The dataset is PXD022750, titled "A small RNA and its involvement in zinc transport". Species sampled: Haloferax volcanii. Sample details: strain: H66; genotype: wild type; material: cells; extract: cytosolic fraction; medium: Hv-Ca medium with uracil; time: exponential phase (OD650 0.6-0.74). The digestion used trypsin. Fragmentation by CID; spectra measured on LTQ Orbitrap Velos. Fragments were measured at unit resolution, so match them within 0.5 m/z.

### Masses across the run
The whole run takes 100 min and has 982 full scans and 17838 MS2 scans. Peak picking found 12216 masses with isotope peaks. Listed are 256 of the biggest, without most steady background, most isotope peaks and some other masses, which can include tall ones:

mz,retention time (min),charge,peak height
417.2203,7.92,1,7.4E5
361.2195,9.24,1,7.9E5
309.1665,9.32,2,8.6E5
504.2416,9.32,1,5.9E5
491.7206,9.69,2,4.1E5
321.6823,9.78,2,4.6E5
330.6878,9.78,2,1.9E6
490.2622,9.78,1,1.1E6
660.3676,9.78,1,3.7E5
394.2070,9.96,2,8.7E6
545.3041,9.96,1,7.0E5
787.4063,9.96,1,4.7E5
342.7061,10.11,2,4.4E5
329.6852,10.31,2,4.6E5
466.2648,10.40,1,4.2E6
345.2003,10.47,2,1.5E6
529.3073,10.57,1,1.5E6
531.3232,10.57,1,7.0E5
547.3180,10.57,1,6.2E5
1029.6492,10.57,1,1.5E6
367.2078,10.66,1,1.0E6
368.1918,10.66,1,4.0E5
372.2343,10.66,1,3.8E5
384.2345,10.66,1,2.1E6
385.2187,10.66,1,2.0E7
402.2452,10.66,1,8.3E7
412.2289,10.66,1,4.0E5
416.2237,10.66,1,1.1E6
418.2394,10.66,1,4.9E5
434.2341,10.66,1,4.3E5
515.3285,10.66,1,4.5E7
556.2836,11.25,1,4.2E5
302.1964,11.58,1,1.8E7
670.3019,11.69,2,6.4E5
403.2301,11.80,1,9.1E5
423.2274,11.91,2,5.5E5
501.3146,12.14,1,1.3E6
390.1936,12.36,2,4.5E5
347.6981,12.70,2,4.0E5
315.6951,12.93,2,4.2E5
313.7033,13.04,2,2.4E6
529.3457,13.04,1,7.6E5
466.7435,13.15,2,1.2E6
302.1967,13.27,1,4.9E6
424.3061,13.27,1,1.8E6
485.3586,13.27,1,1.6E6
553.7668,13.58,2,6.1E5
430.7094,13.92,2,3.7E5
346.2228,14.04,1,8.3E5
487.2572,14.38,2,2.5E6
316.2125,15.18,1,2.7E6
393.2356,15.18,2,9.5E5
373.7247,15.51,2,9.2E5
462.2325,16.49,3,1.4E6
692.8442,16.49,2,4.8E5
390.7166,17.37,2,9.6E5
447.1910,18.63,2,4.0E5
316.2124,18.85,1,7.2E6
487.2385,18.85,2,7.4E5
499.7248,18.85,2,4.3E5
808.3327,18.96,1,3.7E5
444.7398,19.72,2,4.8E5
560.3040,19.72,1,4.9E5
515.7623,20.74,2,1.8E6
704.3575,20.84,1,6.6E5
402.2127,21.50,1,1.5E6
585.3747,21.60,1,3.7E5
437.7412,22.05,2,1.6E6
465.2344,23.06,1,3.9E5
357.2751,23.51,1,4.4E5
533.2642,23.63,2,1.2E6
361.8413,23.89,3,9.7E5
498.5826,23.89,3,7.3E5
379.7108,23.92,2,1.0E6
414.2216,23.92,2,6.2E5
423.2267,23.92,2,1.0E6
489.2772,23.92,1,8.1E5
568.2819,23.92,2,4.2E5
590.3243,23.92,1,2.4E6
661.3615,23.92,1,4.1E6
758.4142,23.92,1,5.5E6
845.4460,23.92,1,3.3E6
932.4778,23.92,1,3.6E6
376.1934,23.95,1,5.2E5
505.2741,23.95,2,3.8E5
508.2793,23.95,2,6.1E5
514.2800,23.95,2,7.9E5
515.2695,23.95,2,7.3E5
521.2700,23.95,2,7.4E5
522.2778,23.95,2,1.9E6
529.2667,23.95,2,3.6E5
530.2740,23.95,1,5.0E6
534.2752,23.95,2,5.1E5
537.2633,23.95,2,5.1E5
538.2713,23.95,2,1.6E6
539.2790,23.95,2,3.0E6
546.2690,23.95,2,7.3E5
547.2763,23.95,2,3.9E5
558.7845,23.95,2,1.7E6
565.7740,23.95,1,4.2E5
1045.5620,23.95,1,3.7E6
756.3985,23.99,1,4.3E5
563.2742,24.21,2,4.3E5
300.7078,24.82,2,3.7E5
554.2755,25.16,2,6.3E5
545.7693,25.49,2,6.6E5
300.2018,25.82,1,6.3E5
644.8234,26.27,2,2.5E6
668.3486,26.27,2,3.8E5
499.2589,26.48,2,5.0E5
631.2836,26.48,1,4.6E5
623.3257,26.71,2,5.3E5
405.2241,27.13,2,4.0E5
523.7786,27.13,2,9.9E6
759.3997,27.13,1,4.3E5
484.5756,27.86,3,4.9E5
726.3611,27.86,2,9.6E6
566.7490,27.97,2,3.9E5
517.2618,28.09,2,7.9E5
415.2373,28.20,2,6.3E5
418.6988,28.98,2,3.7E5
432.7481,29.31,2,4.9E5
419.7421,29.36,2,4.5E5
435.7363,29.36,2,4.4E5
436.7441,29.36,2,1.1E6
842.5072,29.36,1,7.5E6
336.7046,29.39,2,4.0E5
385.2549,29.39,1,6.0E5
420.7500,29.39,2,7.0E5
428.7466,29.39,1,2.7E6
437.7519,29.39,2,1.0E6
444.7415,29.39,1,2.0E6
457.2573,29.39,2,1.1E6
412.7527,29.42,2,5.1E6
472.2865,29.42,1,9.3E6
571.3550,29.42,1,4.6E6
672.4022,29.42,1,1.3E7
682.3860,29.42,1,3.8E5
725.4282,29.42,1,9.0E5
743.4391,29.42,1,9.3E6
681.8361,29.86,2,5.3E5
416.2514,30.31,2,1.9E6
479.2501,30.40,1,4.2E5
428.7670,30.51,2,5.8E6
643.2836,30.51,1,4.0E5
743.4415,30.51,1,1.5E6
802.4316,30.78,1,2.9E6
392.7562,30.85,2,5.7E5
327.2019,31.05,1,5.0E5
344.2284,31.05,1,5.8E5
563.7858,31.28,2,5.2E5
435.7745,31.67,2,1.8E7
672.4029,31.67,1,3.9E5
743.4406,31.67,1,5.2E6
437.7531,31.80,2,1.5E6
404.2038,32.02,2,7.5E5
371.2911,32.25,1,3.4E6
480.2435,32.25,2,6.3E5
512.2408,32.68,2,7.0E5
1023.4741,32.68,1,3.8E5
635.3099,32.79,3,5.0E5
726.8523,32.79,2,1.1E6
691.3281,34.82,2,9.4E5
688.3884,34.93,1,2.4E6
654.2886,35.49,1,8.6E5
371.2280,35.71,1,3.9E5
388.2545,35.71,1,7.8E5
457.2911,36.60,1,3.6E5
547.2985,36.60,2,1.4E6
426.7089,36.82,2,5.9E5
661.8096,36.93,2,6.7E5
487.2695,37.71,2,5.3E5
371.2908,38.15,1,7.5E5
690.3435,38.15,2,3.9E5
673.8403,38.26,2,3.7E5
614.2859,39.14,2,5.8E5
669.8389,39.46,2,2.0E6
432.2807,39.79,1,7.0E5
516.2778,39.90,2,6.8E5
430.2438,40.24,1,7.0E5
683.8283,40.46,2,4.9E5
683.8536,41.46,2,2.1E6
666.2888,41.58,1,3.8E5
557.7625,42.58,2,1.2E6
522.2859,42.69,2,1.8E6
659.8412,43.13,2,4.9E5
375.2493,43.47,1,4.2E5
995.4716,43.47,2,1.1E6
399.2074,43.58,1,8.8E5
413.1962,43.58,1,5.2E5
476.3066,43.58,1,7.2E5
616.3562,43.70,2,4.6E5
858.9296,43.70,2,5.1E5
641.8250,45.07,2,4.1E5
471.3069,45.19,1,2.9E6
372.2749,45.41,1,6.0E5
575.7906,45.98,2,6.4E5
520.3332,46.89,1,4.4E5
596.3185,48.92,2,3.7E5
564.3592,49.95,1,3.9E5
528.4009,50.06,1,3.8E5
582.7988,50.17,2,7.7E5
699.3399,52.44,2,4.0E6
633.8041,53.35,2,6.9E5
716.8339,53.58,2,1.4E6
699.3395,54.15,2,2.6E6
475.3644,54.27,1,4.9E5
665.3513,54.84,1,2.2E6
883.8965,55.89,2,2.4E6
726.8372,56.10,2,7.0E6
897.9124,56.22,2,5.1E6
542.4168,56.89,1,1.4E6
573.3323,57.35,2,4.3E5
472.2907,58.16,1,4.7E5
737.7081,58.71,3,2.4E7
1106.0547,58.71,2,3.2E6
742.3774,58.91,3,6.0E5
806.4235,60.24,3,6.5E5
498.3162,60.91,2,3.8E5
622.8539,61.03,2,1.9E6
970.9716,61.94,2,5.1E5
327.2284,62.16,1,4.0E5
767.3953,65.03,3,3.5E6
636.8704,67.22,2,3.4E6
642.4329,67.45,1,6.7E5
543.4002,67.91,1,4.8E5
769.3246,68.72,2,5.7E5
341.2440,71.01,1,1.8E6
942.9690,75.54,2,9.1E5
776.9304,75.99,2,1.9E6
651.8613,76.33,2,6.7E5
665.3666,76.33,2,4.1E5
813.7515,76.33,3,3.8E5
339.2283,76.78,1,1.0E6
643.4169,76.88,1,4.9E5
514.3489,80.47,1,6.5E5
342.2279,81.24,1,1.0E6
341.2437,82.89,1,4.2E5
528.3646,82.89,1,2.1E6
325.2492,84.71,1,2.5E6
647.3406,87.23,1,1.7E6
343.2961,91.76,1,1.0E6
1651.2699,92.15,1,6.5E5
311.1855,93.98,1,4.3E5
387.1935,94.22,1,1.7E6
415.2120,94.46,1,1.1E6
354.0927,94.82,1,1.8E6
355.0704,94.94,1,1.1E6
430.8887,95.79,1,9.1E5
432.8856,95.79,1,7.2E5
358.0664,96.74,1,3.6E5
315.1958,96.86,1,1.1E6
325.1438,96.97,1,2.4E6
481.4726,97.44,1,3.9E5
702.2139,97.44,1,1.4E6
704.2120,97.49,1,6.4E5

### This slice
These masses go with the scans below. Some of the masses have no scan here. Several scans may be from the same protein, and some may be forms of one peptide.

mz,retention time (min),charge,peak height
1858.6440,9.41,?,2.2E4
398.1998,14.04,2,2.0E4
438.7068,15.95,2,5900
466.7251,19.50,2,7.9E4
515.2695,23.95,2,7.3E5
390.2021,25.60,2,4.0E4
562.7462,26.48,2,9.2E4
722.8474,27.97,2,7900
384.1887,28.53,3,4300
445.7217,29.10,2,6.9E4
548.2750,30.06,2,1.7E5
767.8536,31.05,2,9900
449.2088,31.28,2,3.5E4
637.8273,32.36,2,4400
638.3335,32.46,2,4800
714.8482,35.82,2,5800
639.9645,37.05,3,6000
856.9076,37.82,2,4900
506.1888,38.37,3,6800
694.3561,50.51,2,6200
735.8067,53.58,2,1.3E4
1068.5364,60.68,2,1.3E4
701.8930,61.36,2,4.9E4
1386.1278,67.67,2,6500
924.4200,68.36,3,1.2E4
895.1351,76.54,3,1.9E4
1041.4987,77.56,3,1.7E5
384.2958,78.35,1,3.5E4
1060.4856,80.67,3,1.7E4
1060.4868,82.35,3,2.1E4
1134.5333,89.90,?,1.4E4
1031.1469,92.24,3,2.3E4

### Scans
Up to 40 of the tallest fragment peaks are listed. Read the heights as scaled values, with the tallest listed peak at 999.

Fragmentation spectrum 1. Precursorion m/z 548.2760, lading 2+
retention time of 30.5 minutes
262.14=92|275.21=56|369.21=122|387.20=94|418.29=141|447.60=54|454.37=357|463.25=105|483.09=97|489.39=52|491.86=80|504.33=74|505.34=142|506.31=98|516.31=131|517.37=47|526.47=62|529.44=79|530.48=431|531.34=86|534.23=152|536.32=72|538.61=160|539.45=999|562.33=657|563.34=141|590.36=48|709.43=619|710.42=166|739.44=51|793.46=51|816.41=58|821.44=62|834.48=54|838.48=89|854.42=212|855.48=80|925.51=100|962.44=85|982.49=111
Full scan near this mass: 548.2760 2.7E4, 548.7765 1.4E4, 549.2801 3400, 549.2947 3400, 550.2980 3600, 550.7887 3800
Top candidate: LGSEFGSGVSR (0.99)
From: ABC transporter permease (JK351_03135, A0A8T5CIM8)
Matched peaks: y2 262.14, y4 418.29, y5 505.34, y6 562.33, y7 709.43, y8 838.48, y9 925.51, y9++ 463.25, y10 982.49, y10++ 491.86, b4 387.20, b5 534.23, b9 834.48, y8-NH3 821.44, y9-H2O++ 454.37, b4-H2O 369.21, b5-H2O 516.31, b9-H2O 816.41, precursor-H2O++ 539.45, b5-H2O 13C 517.37, y6 13C 563.34, y7 13C 710.42

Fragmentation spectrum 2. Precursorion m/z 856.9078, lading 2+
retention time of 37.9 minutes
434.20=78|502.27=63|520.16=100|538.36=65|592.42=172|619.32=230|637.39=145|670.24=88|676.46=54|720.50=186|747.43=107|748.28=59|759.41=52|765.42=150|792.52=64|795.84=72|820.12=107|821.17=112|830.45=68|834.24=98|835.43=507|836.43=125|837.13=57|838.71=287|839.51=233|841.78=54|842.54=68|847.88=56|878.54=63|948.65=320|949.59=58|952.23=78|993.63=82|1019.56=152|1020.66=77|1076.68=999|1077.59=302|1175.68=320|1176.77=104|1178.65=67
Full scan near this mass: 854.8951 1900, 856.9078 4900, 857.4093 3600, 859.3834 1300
Top candidate: SGETYVGAIDQGTTGTR (0.99)
From: Glycerol kinase (glpK, D4GYI5)
Matched peaks: y4 434.20, y6 592.42, y7 720.50, y8 835.43, y9 948.65, y10 1019.56, y11 1076.68, y12 1175.68, y13++ 670.24, b5 538.36, b6 637.39, b8 765.42, b9 878.54, b10 993.63, b12 1178.65, b5-H2O 520.16, b6-H2O 619.32, b7-H2O 676.46, b8-H2O 747.43, b8-H2O 13C 748.28, y8 13C 836.43, y9 13C 949.59, y10 13C 1020.66, y11 13C 1077.59, y12 13C 1176.77

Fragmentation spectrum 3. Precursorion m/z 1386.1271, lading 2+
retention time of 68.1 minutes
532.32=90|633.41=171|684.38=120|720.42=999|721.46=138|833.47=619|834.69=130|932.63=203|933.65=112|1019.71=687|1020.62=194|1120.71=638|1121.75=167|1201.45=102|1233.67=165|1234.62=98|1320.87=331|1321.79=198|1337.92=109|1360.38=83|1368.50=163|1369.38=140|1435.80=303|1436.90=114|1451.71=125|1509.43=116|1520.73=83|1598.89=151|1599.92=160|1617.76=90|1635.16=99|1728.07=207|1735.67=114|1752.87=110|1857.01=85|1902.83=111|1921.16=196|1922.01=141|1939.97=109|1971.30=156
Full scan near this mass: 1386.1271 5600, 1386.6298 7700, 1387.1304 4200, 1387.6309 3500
Top candidate: SLNEVEENEEYDSLTSVISTGEGNR (0.99)
From: CRISPR-associated protein Cas7 (cas7, D4GQN6)
Matched peaks: y5 532.32, y6 633.41, y7 720.42, y8 833.47, y9 932.63, y10 1019.71, y11 1120.71, y12 1233.67, y13 1320.87, y14 1435.80, y15 1598.89, y16 1728.07, y17 1857.01, b12 1451.71, b15 1752.87, b13-H2O 1520.73, y7 13C 721.46, y9 13C 933.65, y10 13C 1020.62, y11 13C 1121.75, y12 13C 1234.62, y13 13C 1321.79, y14 13C 1436.90, y15 13C 1599.92

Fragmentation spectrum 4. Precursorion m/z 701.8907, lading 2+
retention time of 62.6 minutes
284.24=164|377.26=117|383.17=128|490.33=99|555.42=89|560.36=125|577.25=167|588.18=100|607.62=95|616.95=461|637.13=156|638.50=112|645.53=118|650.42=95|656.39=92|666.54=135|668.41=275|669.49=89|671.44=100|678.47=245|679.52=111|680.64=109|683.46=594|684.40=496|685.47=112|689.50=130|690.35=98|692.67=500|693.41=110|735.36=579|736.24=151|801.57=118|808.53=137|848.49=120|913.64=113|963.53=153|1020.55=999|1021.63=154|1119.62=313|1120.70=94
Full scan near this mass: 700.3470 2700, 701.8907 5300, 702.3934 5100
Top candidate: GLLVGDLGTSLETK (0.99)
From: ABC transporter permease (JK351_03135, A0A8T5CIM8)
Matched peaks: y3 377.26, y4 490.33, y5 577.25, y6 678.47, y7 735.36, y8 848.49, y9 963.53, y10 1020.55, y11 1119.62, y12++ 616.95, b3 284.24, b4 383.17, b6 555.42, b7 668.41, b10 913.64, b7-H2O 650.42, b9-H2O 808.53, y5-NH3 or y11++ 560.36, precursor-H2O++ 692.67, b7 13C 669.49, y6 13C 679.52, y7 13C 736.24, y10 13C 1021.63, y11 13C 1120.70

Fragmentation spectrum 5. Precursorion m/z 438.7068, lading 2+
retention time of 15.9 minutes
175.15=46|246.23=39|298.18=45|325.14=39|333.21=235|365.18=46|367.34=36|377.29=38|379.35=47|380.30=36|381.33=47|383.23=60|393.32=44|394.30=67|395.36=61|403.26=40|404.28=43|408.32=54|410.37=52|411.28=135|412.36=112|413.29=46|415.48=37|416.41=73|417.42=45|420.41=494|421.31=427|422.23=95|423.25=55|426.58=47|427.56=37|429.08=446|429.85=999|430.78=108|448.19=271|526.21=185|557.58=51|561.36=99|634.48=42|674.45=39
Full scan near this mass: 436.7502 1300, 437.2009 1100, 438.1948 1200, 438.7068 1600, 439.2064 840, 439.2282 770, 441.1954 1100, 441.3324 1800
Top candidate: EGELDSAR (0.90)
From: Creatininase family protein (JK351_00635, A0A8T5BV69)
Matched peaks: y1 175.15, y2 246.23, y3 333.21, y4 448.19, y5 561.36, b3-H2O 298.18, b4-H2O 411.28, b5-H2O 526.21, precursor-H2O++ 429.85

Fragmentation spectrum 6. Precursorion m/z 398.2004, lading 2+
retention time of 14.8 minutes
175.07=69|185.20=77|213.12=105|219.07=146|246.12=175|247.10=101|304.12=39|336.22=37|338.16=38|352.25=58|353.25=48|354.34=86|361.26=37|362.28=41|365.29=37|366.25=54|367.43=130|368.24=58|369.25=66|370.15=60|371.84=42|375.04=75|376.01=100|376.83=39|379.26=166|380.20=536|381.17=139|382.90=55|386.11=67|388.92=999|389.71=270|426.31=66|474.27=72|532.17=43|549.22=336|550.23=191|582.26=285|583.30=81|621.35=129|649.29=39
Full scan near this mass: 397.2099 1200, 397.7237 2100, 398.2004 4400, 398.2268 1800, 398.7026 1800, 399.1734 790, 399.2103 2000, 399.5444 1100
Top candidate: SSM(+15.99)IDVK (0.99)
From: ABC transporter permease (JK351_03135, A0A8T5CIM8)
Matched peaks: y2 246.12, y3 361.26, y4 474.27, y5 621.35, b2 175.07, b5 550.23, b6 649.29, b3-H2O 304.12, b5-H2O 532.17, precursor-H2O++ 388.92

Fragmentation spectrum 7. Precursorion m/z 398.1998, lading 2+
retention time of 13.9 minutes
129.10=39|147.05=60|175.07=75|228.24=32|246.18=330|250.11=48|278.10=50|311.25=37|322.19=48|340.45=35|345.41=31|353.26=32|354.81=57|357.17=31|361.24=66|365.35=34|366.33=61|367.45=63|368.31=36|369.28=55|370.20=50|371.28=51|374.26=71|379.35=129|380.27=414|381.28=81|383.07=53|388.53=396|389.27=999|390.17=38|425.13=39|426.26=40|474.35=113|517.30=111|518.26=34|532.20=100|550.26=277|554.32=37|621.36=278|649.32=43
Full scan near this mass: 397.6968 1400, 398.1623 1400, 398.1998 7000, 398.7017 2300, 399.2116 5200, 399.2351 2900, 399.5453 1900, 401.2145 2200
The same precursor as scan 6. The peaks in common include scan 6's b2, b5, b6, y2, y3, y4 and y5.
Top candidate: SSM(+15.99)IDVK (0.99)
From: ABC transporter permease (JK351_03135, A0A8T5CIM8)
Matched peaks: y2 246.18, y3 361.24, y4 474.35, y5 621.36, b2 175.07, b3 322.19, b5 550.26, b6 649.32, y1-H2O 129.10, y2-H2O 228.24, b5-H2O 532.20, precursor-H2O++ 389.27

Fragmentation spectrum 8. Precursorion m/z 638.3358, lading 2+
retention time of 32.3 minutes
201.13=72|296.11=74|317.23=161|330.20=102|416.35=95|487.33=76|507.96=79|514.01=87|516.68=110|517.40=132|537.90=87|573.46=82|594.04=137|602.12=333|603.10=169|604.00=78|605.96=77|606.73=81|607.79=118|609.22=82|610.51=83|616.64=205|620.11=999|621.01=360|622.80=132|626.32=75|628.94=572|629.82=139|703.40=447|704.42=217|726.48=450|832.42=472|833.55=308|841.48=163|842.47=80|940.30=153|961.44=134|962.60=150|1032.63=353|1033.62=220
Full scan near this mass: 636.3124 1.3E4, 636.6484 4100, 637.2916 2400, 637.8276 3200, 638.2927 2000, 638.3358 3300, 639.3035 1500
Top candidate: EIAEETDAVVAK at M+1 (0.90)
From: Thioredoxin (C498_12028, A0A384LH65)
Matched peaks: y3 317.23, y4 416.35, y5 487.33, y7 703.40, y8 832.42, y9 961.44, y10 1032.63, y10++ 516.68, y11++ 573.46, y2-NH3 201.13, y10-H2O++ 507.96, b3-H2O 296.11, precursor-H2O++ 628.94, y7 13C 704.42, y8 13C 833.55, y10 13C 1033.62

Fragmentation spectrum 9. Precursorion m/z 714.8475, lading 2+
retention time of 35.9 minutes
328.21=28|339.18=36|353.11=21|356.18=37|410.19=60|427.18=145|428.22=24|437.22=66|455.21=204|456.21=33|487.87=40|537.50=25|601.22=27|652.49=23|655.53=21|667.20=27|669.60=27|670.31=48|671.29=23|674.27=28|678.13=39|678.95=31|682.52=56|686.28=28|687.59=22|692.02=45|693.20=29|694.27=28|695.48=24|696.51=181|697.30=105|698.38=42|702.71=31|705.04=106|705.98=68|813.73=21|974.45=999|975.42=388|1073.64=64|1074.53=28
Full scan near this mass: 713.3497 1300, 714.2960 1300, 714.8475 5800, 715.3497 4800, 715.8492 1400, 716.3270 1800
Top candidate: GGIGAVPDGQMEAAR (0.90)
From: Amino acid ABC transporter permease (JK351_13410, A0A8T5D0A8)
Matched peaks: y9 974.45, y9++ 487.87, y10 1073.64, y14++ 686.28, b5 356.18, b6 455.21, b8 667.20, b6-H2O 437.22, a5 328.21, a6 427.18, b6 13C 456.21, y9 13C 975.42, y10 13C 1074.53

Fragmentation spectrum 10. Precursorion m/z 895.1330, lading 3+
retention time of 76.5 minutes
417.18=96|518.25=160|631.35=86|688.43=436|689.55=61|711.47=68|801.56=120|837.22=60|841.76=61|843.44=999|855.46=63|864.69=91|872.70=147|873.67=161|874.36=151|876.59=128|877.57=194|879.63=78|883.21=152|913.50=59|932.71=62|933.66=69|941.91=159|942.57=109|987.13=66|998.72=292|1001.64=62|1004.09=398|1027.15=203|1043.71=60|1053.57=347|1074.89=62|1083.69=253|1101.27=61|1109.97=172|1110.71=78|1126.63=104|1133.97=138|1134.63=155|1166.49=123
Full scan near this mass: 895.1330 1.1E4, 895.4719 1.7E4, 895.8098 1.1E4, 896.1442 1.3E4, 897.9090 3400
Top candidate: QVIDAALSSAGLDAEQLEAIGITNQR (0.90)
From: Glycerol kinase (glpK, D4GYI5)
Matched peaks: y3 417.18, y4 518.25, y5 631.35, y6 688.43, y7 801.56, y9 1001.64, y16++ 864.69, y19++ 987.13, y20++ 1043.71, b7 711.47, b12 1126.63, b19++ 941.91, b20++ 998.72, b21++ 1027.15, b22++ 1083.69, b23++ 1133.97, y6 13C 689.55

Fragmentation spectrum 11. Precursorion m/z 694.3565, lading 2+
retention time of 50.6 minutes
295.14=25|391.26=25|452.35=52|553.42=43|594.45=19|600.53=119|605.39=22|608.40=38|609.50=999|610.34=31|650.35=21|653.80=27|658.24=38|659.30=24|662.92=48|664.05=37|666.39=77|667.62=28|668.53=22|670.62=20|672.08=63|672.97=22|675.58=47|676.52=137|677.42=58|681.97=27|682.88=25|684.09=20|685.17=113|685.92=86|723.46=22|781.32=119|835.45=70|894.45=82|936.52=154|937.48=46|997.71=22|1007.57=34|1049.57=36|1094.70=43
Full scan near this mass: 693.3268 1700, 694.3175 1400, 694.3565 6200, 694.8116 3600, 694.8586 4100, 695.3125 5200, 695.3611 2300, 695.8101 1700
Top candidate: GLPALTDDTITDR (0.99)
From: Helix-turn-helix domain-containing protein (FQA18_19240, A0A558FQQ3)
Matched peaks: y3 391.26, y5 605.39, y7 835.45, y8 936.52, y9 1049.57, y11++ 609.50, b5 452.35, b6 553.42, b10 997.71, y11-H2O++ 600.53, b7-H2O 650.35, precursor-H2O++ 685.17, y8 13C 937.48

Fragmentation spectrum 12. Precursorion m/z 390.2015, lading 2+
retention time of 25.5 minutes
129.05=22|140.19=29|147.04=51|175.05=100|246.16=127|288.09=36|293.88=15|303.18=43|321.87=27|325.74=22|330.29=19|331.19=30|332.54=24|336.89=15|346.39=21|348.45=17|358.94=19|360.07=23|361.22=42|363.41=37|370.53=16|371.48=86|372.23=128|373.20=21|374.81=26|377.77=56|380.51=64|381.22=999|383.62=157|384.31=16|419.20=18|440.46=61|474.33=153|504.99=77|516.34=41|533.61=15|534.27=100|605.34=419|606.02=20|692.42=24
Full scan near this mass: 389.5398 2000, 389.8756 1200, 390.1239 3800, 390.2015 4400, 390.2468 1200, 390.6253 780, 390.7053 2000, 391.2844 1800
Relative to scan 7, this peptide measures about 16.00 Da lighter. Recurring here: that scan's b2, y2, y3 and y4. Moved by the same mass: that scan's b5 to 534.27, y5 to 605.34.
Top candidate: SSMIDVK (0.99)
From: ABC transporter permease (JK351_03135, A0A8T5CIM8)
Matched peaks: y2 246.16, y3 361.22, y4 474.33, y5 605.34, y5++ 303.18, y6 692.42, b2 175.05, b4 419.20, b5 534.27, y1-H2O 129.05, b3-H2O 288.09, b5-H2O 516.34, precursor-H2O++ 381.22

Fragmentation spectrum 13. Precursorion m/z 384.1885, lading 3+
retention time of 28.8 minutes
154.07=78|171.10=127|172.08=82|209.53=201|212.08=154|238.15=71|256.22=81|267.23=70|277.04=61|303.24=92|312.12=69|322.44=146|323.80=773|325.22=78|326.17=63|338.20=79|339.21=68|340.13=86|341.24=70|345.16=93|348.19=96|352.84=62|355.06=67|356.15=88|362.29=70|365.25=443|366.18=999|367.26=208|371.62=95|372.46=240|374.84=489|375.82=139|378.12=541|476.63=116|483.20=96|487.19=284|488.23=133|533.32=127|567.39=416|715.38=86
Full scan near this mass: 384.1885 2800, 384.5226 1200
Top candidate: QGGFDLDDKR (0.99)
From: CRISPR-associated protein Cas7 (cas7, D4GQN6)
Matched peaks: y2 303.24, y4 533.32, y4++ 267.23, y5++ 323.80, y8++ 483.20, b5-H2O 487.19, b7-H2O 715.38, precursor-H2O+++ 378.12

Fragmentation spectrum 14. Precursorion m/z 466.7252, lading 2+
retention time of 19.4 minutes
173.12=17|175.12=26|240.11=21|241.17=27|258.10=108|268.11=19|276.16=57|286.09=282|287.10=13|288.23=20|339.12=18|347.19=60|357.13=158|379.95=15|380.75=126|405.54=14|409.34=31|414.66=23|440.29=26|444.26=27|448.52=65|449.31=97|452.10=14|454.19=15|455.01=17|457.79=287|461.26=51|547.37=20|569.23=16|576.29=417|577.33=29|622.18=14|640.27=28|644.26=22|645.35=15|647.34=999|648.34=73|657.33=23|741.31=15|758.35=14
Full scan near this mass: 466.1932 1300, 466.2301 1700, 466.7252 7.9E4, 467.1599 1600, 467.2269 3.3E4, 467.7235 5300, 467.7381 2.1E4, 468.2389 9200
Top candidate: DGLADNATR (0.99)
From: ABC transporter permease (JK351_03135, A0A8T5CIM8)
Matched peaks: y1 175.12, y2 276.16, y3 347.19, y4 461.26, y5 576.29, y6 647.34, y7++ 380.75, y8++ 409.34, b3 286.09, b4 357.13, b7 657.33, b8 758.35, b7-NH3 640.27, a3 258.10, precursor-H2O++ 457.79, y5 13C 577.33, y6 13C 648.34

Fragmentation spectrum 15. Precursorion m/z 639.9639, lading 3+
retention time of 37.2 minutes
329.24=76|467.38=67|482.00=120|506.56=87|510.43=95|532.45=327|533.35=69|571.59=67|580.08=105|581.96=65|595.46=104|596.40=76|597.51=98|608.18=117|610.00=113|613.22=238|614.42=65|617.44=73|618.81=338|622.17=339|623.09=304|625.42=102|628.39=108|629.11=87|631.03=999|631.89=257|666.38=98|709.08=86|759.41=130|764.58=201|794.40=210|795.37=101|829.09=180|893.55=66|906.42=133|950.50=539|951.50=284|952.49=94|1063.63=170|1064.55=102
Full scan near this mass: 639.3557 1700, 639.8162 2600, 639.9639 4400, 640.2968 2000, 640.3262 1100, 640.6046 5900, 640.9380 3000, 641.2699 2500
Top candidate: M(+15.99)NESGHQVLM(+15.99)EQDVLR (0.90)
From: YqcI/YcgG family protein (JK351_15555, A0A8T5CEM8)
Matched peaks: y6 759.41, y7 906.42, y8++ 510.43, y13++ 764.58, y14++ 829.09, b9++ 506.56, b10++ 580.08, b12++ 709.08

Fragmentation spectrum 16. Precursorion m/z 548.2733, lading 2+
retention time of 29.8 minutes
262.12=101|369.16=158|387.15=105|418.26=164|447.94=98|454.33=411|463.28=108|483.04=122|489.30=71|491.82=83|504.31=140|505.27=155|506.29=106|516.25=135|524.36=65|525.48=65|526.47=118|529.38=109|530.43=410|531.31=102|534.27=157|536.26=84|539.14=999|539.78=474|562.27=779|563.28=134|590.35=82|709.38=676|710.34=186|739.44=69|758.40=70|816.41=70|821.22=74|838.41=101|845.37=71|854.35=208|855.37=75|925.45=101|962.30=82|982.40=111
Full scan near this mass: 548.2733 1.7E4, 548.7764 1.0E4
The same precursor as scan 1. Recurring here: that scan's y5, y6, y7, y8, y9, y9++, y10 and y10++.
Top candidate: LGSEFGSGVSR (0.99)
From: ABC transporter permease (JK351_03135, A0A8T5CIM8)
Matched peaks: y2 262.12, y4 418.26, y5 505.27, y6 562.27, y7 709.38, y8 838.41, y9 925.45, y9++ 463.28, y10 982.40, y10++ 491.82, b4 387.15, b5 534.27, y9-H2O++ 454.33, b4-H2O 369.16, b5-H2O 516.25, b9-H2O 816.41, precursor-H2O++ 539.14, y6 13C 563.28, y7 13C 710.34

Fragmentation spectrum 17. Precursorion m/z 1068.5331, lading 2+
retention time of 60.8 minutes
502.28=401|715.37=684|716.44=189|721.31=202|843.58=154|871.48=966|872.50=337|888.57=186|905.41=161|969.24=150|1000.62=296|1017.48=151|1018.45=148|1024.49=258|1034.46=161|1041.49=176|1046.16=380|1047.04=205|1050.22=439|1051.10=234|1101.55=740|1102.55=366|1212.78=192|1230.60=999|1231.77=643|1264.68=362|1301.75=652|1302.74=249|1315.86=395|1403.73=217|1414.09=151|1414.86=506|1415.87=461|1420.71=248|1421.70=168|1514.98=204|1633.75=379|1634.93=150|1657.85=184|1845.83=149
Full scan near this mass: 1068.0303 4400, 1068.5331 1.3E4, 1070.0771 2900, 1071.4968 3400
Top candidate: VTNYNELAETEGVNVLVDR at M+1 (0.99)
From: Aldehyde dehydrogenase family protein (FQA18_03455, A0A558GDX4)
Matched peaks: y4 502.28, y6 715.37, y8 871.48, y9 1000.62, y10 1101.55, y11 1230.60, y12 1301.75, y13 1414.86, y15 1657.85, b6 721.31, b8 905.41, b9 1034.46, b11 1264.68, b13 1420.71, b15 1633.75, b17 1845.83, b9-NH3 1017.48, b13-NH3 1403.73, y6 13C 716.44, y8 13C 872.50, y10 13C 1102.55, y11 13C 1231.77, y12 13C 1302.74, y13 13C 1415.87, b13 13C 1421.70, b15 13C 1634.93

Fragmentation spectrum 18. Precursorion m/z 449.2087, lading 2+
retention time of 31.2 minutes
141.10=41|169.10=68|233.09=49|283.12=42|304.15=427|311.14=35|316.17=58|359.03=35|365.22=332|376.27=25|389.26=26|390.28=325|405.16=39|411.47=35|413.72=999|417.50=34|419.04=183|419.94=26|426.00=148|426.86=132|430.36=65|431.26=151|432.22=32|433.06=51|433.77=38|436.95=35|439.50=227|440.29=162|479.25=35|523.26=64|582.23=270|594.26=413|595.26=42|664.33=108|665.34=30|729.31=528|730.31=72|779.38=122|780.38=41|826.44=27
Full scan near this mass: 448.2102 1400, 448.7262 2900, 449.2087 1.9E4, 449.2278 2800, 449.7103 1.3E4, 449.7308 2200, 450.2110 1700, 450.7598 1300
Top candidate: APFYDER (0.99)
From: YqcI/YcgG family protein (JK351_15555, A0A8T5CEM8)
Matched peaks: y2 304.15, y3 419.04, y4 582.23, y5 729.31, y5++ 365.22, y6 826.44, y6++ 413.72, b2 169.10, b3 316.17, b4 479.25, b5 594.26, a2 141.10, y3 13C 419.94, b5 13C 595.26, y5 13C 730.31

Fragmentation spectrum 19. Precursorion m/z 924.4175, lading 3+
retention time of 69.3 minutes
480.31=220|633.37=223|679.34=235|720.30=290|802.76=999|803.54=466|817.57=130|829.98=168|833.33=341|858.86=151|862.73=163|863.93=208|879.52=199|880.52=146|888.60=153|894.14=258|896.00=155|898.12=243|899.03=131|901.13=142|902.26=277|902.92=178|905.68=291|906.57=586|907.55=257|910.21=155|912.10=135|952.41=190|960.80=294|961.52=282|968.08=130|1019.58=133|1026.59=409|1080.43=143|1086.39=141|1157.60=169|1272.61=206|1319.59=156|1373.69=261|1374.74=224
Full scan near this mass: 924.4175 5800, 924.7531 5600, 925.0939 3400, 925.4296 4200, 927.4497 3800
Same neutral mass as scan 3, in a different charge state. The peaks in common include scan 3's y6, y7, y8 and y10.
Top candidate: SLNEVEENEEYDSLTSVISTGEGNR (0.60)
From: CRISPR-associated protein Cas7 (cas7, D4GQN6), if the peptide is right
Matched peaks: y6 633.37, y7 720.30, y8 833.33, y10 1019.58, b18++ 1026.59, b11-NH3 1319.59, b14-H2O++ 817.57

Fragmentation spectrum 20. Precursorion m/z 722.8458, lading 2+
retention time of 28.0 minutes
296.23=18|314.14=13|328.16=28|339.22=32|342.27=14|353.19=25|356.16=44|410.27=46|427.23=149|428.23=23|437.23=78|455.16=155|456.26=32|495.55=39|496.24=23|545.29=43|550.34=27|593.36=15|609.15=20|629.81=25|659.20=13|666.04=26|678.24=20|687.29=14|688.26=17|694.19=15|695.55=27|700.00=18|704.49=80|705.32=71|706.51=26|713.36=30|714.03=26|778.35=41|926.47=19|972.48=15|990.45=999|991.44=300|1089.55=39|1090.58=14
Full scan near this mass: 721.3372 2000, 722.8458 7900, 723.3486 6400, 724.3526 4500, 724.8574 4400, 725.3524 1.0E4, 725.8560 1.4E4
Relative to scan 9, the neutral mass is about 16.00 Da heavier. The peaks in common include scan 9's b5 and b6. Shifted by that mass: scan 9's y9 to 990.45, y10 to 1089.55.
Top candidate: GGIGAVPDGQM(+15.99)EAAR (0.99)
From: Amino acid ABC transporter permease (JK351_13410, A0A8T5D0A8)
Matched peaks: y5 593.36, y7 778.35, y9 990.45, y10 1089.55, y10++ 545.29, y13++ 666.04, b5 356.16, b6 455.16, b6-H2O 437.23, a5 328.16, a6 427.23, precursor-H2O++ 714.03, b6 13C 456.26, y9 13C 991.44, y10 13C 1090.58

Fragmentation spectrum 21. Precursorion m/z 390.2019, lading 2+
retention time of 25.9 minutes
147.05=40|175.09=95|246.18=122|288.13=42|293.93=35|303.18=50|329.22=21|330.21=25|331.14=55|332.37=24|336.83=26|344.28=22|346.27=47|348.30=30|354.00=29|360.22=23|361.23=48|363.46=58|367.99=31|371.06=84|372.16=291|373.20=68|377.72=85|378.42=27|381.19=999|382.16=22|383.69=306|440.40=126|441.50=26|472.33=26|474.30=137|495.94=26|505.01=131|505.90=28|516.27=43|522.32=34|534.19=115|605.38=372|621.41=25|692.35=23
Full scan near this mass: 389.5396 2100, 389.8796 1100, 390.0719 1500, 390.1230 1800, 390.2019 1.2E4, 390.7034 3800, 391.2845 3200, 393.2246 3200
The same precursor as scan 12 and at about the same time. Shared peaks include scan 12's b2, b5, y2, y3, y4, y5, y5++ and y6.
Top candidate: SSMIDVK (0.99)
From: ABC transporter permease (JK351_03135, A0A8T5CIM8)
Matched peaks: y2 246.18, y3 361.23, y4 474.30, y5 605.38, y5++ 303.18, y6 692.35, b2 175.09, b5 534.19, y3-NH3 344.28, b3-H2O 288.13, b5-H2O 516.27, precursor-H2O++ 381.19

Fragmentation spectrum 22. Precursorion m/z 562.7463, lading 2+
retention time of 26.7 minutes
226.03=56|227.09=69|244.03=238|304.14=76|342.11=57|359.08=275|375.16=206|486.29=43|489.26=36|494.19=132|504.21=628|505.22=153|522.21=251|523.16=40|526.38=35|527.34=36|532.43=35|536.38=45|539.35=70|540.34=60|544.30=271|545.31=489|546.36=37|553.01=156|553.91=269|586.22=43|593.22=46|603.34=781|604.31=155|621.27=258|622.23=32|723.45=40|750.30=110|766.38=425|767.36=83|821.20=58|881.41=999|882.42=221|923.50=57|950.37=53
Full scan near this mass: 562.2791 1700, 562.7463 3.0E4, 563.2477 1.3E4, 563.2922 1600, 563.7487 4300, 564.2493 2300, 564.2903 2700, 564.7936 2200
Top candidate: DQDYVEAER (0.99)
From: ABC transporter permease (JK351_03135, A0A8T5CIM8)
Matched peaks: y2 304.14, y3 375.16, y4 504.21, y5 603.34, y6 766.38, y7 881.41, b2 244.03, b3 359.08, b4 522.21, b5 621.27, b6 750.30, b7 821.20, b8 950.37, y4-H2O 486.29, y5-NH3 586.22, b2-H2O 226.03, b2-NH3 227.09, b3-NH3 342.11, a4 494.19, a5 593.22, precursor-H2O++ 553.91, y4 13C 505.22, b4 13C 523.16, y5 13C 604.31, b5 13C 622.23, y6 13C 767.36, y7 13C 882.42

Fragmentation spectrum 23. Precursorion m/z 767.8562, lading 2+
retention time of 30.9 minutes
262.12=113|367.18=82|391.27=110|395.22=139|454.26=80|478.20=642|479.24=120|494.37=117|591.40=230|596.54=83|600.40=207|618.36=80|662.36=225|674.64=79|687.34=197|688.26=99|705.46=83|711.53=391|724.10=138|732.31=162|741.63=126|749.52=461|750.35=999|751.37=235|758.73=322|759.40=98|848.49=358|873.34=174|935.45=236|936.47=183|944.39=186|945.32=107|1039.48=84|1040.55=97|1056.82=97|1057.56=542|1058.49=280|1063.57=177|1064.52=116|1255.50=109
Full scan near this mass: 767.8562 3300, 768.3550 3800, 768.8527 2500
Top candidate: (+42.01)-ATEQQSGEALSESR (0.99)
From: ABC-type transport system permease protein (Probable substrate sugar) (tsgB3, D4GVR5)
Matched peaks: y2 262.12, y3 391.27, y4 478.20, y5 591.40, y6 662.36, y8 848.49, y9 935.45, y10 1063.57, y11++ 596.54, y13++ 711.53, b5 600.40, b6 687.34, b8 873.34, b9 944.39, b10 1057.56, b4-H2O 454.26, b10-H2O 1039.48, b10-NH3 1040.55, b12-H2O 1255.50, precursor-H2O++ 758.73, y4 13C 479.24, b6 13C 688.26, b9 13C 945.32, b10 13C 1058.49, y10 13C 1064.52

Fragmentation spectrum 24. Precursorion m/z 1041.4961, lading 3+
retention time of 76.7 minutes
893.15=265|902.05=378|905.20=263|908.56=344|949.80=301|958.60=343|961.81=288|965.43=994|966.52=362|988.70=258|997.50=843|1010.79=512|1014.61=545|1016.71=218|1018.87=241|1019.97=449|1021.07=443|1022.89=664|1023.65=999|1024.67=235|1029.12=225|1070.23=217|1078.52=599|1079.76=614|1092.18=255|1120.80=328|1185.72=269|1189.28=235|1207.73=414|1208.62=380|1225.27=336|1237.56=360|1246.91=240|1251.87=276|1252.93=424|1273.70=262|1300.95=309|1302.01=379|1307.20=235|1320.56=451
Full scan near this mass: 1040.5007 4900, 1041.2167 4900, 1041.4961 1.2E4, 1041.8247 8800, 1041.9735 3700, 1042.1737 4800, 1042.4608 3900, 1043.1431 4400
Top candidate: VEYEEGNYHVGGLQNLLELGDDSSESLR (0.90)
From: CRISPR-associated protein Cas7 (cas7, D4GQN6)
Matched peaks: y8 908.56, y9 965.43, y10 1078.52, y11 1207.73, y12 1320.56, y20++ 1070.23, y23++ 1237.56, y24++ 1302.01, b16++ 902.05, b17++ 958.60, b18++ 1022.89, b19++ 1079.76, b16-H2O++ 893.15, y9 13C 966.52

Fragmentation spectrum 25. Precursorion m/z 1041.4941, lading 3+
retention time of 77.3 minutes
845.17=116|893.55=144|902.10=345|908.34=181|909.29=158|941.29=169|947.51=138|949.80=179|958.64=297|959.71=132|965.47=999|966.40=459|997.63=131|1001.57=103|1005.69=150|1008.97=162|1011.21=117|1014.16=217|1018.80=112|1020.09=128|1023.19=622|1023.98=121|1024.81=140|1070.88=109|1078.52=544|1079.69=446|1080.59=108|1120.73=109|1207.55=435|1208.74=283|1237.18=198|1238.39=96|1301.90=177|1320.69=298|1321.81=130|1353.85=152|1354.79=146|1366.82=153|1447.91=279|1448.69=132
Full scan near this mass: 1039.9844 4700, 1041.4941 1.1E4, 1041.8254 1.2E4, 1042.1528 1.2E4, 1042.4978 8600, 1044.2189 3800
The same precursor as scan 24. The peaks in common include scan 24's b17++, b18++, y8, y9, y10, y11, y12 and y23++.
Top candidate: VEYEEGNYHVGGLQNLLELGDDSSESLR (0.90)
From: CRISPR-associated protein Cas7 (cas7, D4GQN6)
Matched peaks: y8 908.34, y9 965.47, y10 1078.52, y11 1207.55, y12 1320.69, y19++ 1001.57, y23++ 1237.18, y26++ 1447.91, b16++ 902.10, b17++ 958.64, b18++ 1023.19, b18-H2O++ 1014.16, y9 13C 966.40, y12 13C 1321.81

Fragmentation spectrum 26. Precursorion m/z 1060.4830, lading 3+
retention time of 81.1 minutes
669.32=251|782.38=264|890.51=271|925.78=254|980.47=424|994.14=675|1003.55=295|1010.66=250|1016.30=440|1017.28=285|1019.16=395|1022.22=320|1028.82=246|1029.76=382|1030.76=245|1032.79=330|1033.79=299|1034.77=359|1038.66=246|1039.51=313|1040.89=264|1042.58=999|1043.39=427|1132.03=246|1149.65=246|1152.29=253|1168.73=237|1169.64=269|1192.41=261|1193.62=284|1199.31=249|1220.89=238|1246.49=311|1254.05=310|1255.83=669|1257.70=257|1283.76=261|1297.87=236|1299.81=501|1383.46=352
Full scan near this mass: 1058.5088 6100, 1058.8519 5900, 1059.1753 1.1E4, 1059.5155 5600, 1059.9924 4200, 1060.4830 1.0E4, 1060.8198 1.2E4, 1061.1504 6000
Top candidate: YSGDIEDAVEIQNDTDYGLAGAVISEDYR at M+1 (0.60)
From: Aldehyde dehydrogenase family protein (FQA18_03455, A0A558GDX4), if the peptide is right
Matched peaks: y5 669.32, y6 782.38, y11 1193.62, y18++ 994.14, y23++ 1257.70, b11 1192.41, b22++ 1149.65, b23++ 1199.31, b24++ 1255.83

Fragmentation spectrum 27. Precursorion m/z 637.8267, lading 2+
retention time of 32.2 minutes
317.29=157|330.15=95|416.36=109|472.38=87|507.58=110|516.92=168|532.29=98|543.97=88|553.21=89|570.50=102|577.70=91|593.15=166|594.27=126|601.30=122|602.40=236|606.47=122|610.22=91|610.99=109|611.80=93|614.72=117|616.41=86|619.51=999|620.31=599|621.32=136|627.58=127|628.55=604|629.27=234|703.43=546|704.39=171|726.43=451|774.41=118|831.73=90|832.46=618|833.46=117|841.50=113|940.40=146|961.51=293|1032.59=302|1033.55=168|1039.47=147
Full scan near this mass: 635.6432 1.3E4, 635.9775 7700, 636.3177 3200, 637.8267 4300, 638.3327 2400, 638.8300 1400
Top candidate: EIAEETDAVVAK (0.99)
From: Thioredoxin (C498_12028, A0A384LH65)
Matched peaks: y3 317.29, y4 416.36, y6 602.40, y7 703.43, y8 832.46, y9 961.51, y10 1032.59, y10++ 516.92, b9-H2O 940.40, b10-H2O 1039.47, precursor-H2O++ 628.55, y7 13C 704.39, y8 13C 833.46, y10 13C 1033.55

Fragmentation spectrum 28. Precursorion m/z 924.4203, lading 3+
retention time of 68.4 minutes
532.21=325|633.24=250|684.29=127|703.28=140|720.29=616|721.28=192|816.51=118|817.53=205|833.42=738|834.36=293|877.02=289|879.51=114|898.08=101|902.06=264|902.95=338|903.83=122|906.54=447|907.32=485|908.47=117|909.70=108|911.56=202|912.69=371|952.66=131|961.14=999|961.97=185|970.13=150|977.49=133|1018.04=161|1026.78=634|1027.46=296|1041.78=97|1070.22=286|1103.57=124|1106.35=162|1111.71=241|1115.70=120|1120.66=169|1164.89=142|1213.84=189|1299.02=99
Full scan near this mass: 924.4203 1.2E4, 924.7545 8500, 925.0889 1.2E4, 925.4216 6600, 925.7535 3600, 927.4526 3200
The same neutral mass as scan 3, at another charge and at about the same time. The peaks in common include that scan's y5, y6, y7 and y8.
Top candidate: SLNEVEENEEYDSLTSVISTGEGNR (0.90)
From: CRISPR-associated protein Cas7 (cas7, D4GQN6)
Matched peaks: y5 532.21, y6 633.24, y7 720.29, y8 833.42, y21++ 1164.89, b15++ 877.02, b17++ 970.13, b18++ 1026.78, b19++ 1070.22, b22++ 1213.84, b24++ 1299.02, y7-NH3 703.28, b9-NH3 1027.46, b14-H2O++ 817.53, b16-H2O++ 911.56, b17-H2O++ 961.14, b20-H2O++ 1111.71, b20++ or y11 1120.66, y7 13C 721.28, y8 13C 834.36

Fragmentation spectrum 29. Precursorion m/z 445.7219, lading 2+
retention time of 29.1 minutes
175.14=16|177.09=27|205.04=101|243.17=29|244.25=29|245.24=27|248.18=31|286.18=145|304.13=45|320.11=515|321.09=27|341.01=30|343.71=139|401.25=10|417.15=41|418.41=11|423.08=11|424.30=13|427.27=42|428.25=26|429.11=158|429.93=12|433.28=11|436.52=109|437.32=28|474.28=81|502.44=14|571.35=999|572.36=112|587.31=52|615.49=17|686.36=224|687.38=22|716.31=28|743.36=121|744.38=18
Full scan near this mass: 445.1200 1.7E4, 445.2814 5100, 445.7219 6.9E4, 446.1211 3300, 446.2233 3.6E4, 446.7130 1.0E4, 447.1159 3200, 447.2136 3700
Top candidate: FGDPGIER (0.99)
From: Cytochrome c oxidase subunit II (JK351_10205, A0A8T5CBH5)
Matched peaks: y1 175.14, y2 304.13, y4 474.28, y5 571.35, y6 686.36, y6++ 343.71, y7 743.36, b2 205.04, b3 320.11, b6 587.31, b7 716.31, a2 177.09, y2-H2O or y5++ 286.18, precursor-H2O++ 436.52, y5 13C 572.36, y6 13C 687.38, y7 13C 744.38

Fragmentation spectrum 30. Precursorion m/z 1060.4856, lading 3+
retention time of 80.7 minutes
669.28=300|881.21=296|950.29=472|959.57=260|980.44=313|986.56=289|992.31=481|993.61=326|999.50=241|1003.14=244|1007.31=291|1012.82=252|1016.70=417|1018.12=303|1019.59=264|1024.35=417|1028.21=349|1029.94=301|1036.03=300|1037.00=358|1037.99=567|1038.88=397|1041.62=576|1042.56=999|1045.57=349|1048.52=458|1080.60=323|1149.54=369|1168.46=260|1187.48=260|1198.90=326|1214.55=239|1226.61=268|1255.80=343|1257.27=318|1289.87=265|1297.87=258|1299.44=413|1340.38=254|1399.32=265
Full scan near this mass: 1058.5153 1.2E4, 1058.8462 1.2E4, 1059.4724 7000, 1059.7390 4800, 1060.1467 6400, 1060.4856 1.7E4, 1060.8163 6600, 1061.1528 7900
Top candidate: YSGDIEDAVEIQNDTDYGLAGAVISEDYR at M+1 (0.60)
From: Aldehyde dehydrogenase family protein (FQA18_03455, A0A558GDX4), if the peptide is right
Matched peaks: y5 669.28, y7 881.21, y10 1080.60, b9 950.29, b18++ 993.61, b22++ 1149.54, b23++ 1198.90, b24++ 1255.80, b25++ 1299.44

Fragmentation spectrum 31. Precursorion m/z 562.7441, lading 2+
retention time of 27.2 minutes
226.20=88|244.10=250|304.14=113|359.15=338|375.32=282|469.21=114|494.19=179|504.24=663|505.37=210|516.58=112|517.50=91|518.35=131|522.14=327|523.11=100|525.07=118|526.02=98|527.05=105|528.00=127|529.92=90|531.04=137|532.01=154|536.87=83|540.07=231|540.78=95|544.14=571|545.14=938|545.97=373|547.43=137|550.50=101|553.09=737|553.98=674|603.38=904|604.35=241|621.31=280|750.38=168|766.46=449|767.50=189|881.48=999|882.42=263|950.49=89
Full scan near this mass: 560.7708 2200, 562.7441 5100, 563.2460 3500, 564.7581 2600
Same precursor as scan 22 and at about the same time. The peaks in common include scan 22's b6, b8, y2, y3, y4, y5, y6 and y7.
Top candidate: DQDYVEAER (0.99)
From: ABC transporter permease (JK351_03135, A0A8T5CIM8)
Matched peaks: y2 304.14, y3 375.32, y4 504.24, y5 603.38, y6 766.46, y7 881.48, b2 244.10, b3 359.15, b4 522.14, b5 621.31, b6 750.38, b8 950.49, b2-H2O 226.20, y4 13C 505.37, b4 13C 523.11, y5 13C 604.35, y6 13C 767.50, y7 13C 882.42

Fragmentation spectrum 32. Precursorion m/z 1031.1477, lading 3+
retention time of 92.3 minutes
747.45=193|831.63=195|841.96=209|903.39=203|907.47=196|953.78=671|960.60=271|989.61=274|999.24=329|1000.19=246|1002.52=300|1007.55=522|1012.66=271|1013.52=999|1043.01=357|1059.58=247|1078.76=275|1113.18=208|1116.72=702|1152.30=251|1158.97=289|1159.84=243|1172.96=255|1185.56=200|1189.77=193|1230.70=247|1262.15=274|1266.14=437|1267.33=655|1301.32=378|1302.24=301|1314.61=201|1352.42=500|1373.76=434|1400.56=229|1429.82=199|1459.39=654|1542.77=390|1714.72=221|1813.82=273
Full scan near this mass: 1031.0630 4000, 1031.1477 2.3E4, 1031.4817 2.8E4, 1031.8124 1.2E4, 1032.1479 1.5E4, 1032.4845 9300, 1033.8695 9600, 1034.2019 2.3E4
Top candidate: DVLGGVDDADDLEDLGDVAEAFLDAATDVR (0.90)
From: CRISPR-associated protein Cas7 (cas7, D4GQN6)
Matched peaks: y7 747.45, y9 1007.55, y10 1078.76, y18++ 953.78, b12 1185.56, b13 1314.61, b14 1429.82, b15 1542.77, b17 1714.72, b18 1813.82, b18++ 907.47, b21++ 1043.01, b22++ 1116.72, b23++ 1172.96, b24++ 1230.70, b25++ 1266.14, b27++ 1352.42, b29++ 1459.39, y9-H2O 989.61, y11-H2O 1189.77, y22-H2O++ 1152.30

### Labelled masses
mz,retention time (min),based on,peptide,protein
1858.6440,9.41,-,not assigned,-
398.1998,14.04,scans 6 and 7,SSM(+15.99)IDVK,ABC transporter permease (A0A8T5CIM8)
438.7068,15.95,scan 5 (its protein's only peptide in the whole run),EGELDSAR,Creatininase family protein (A0A8T5BV69) (rests on one peptide)
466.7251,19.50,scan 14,DGLADNATR,ABC transporter permease (A0A8T5CIM8)
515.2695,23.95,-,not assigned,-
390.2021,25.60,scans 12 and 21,SSMIDVK,ABC transporter permease (A0A8T5CIM8)
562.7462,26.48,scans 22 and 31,DQDYVEAER,ABC transporter permease (A0A8T5CIM8)
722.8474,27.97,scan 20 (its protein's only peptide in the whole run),GGIGAVPDGQM(+15.99)EAAR,Amino acid ABC transporter permease (A0A8T5D0A8) (rests on one peptide)
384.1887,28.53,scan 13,QGGFDLDDKR,cas7
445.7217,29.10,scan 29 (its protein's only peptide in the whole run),FGDPGIER,Cytochrome c oxidase subunit II (A0A8T5CBH5) (rests on one peptide)
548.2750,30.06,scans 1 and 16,LGSEFGSGVSR,ABC transporter permease (A0A8T5CIM8)
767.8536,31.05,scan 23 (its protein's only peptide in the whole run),(+42.01)-ATEQQSGEALSESR,tsgB3 (rests on one peptide)
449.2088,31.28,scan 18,APFYDER,YqcI/YcgG family protein (A0A8T5CEM8)
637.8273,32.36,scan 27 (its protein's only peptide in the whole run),EIAEETDAVVAK,Thioredoxin (A0A384LH65) (rests on one peptide)
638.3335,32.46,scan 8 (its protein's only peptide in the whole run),EIAEETDAVVAK at M+1,Thioredoxin (A0A384LH65) (rests on one peptide)
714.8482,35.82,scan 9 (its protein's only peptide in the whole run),GGIGAVPDGQMEAAR,Amino acid ABC transporter permease (A0A8T5D0A8) (rests on one peptide)
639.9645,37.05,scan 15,M(+15.99)NESGHQVLM(+15.99)EQDVLR,YqcI/YcgG family protein (A0A8T5CEM8)
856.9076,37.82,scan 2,SGETYVGAIDQGTTGTR,glpK
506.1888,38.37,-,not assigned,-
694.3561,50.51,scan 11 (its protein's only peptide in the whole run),GLPALTDDTITDR,Helix-turn-helix domain-containing protein (A0A558FQQ3) (rests on one peptide)
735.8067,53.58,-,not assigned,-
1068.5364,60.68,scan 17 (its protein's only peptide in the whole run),VTNYNELAETEGVNVLVDR at M+1,Aldehyde dehydrogenase family protein (A0A558GDX4) (rests on one peptide)
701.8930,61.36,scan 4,GLLVGDLGTSLETK,ABC transporter permease (A0A8T5CIM8)
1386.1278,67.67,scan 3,SLNEVEENEEYDSLTSVISTGEGNR,cas7
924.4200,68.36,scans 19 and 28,SLNEVEENEEYDSLTSVISTGEGNR,cas7
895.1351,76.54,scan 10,QVIDAALSSAGLDAEQLEAIGITNQR,glpK
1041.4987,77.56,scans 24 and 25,VEYEEGNYHVGGLQNLLELGDDSSESLR,cas7
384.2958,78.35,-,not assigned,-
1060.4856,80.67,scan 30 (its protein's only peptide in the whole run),YSGDIEDAVEIQNDTDYGLAGAVISEDYR at M+1 (uncertain),"Aldehyde dehydrogenase family protein (A0A558GDX4), if the peptide is right (rests on one peptide)"
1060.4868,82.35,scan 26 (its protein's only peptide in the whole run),YSGDIEDAVEIQNDTDYGLAGAVISEDYR at M+1 (uncertain),"Aldehyde dehydrogenase family protein (A0A558GDX4), if the peptide is right (rests on one peptide)"
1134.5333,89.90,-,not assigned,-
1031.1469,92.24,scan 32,DVLGGVDDADDLEDLGDVAEAFLDAATDVR,cas7

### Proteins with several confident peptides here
- Scans 1, 4, 6, 7, 12, 14, 16, 21, 22 and 31: 5 peptides of ABC transporter permease (JK351_03135, A0A8T5CIM8). These scans cover residues 73-86, 127-135, 170-180 and 226-241 of its 343 residues.
- Scans 2 and 10: 2 peptides of Glycerol kinase (glpK, D4GYI5). These scans cover residues 2-18 and 59-84 of its 510 residues.
- Scans 3, 13, 24, 25, 28 and 32: 4 peptides of CRISPR-associated protein Cas7 (cas7, D4GQN6). These scans cover residues 79-108, 150-184 and 242-269 of its 340 residues. Scan 19 may belong here too.
- Scans 15 and 18: 2 peptides of YqcI/YcgG family protein (JK351_15555, A0A8T5CEM8). These scans cover residues 1-16 and 162-168 of its 265 residues.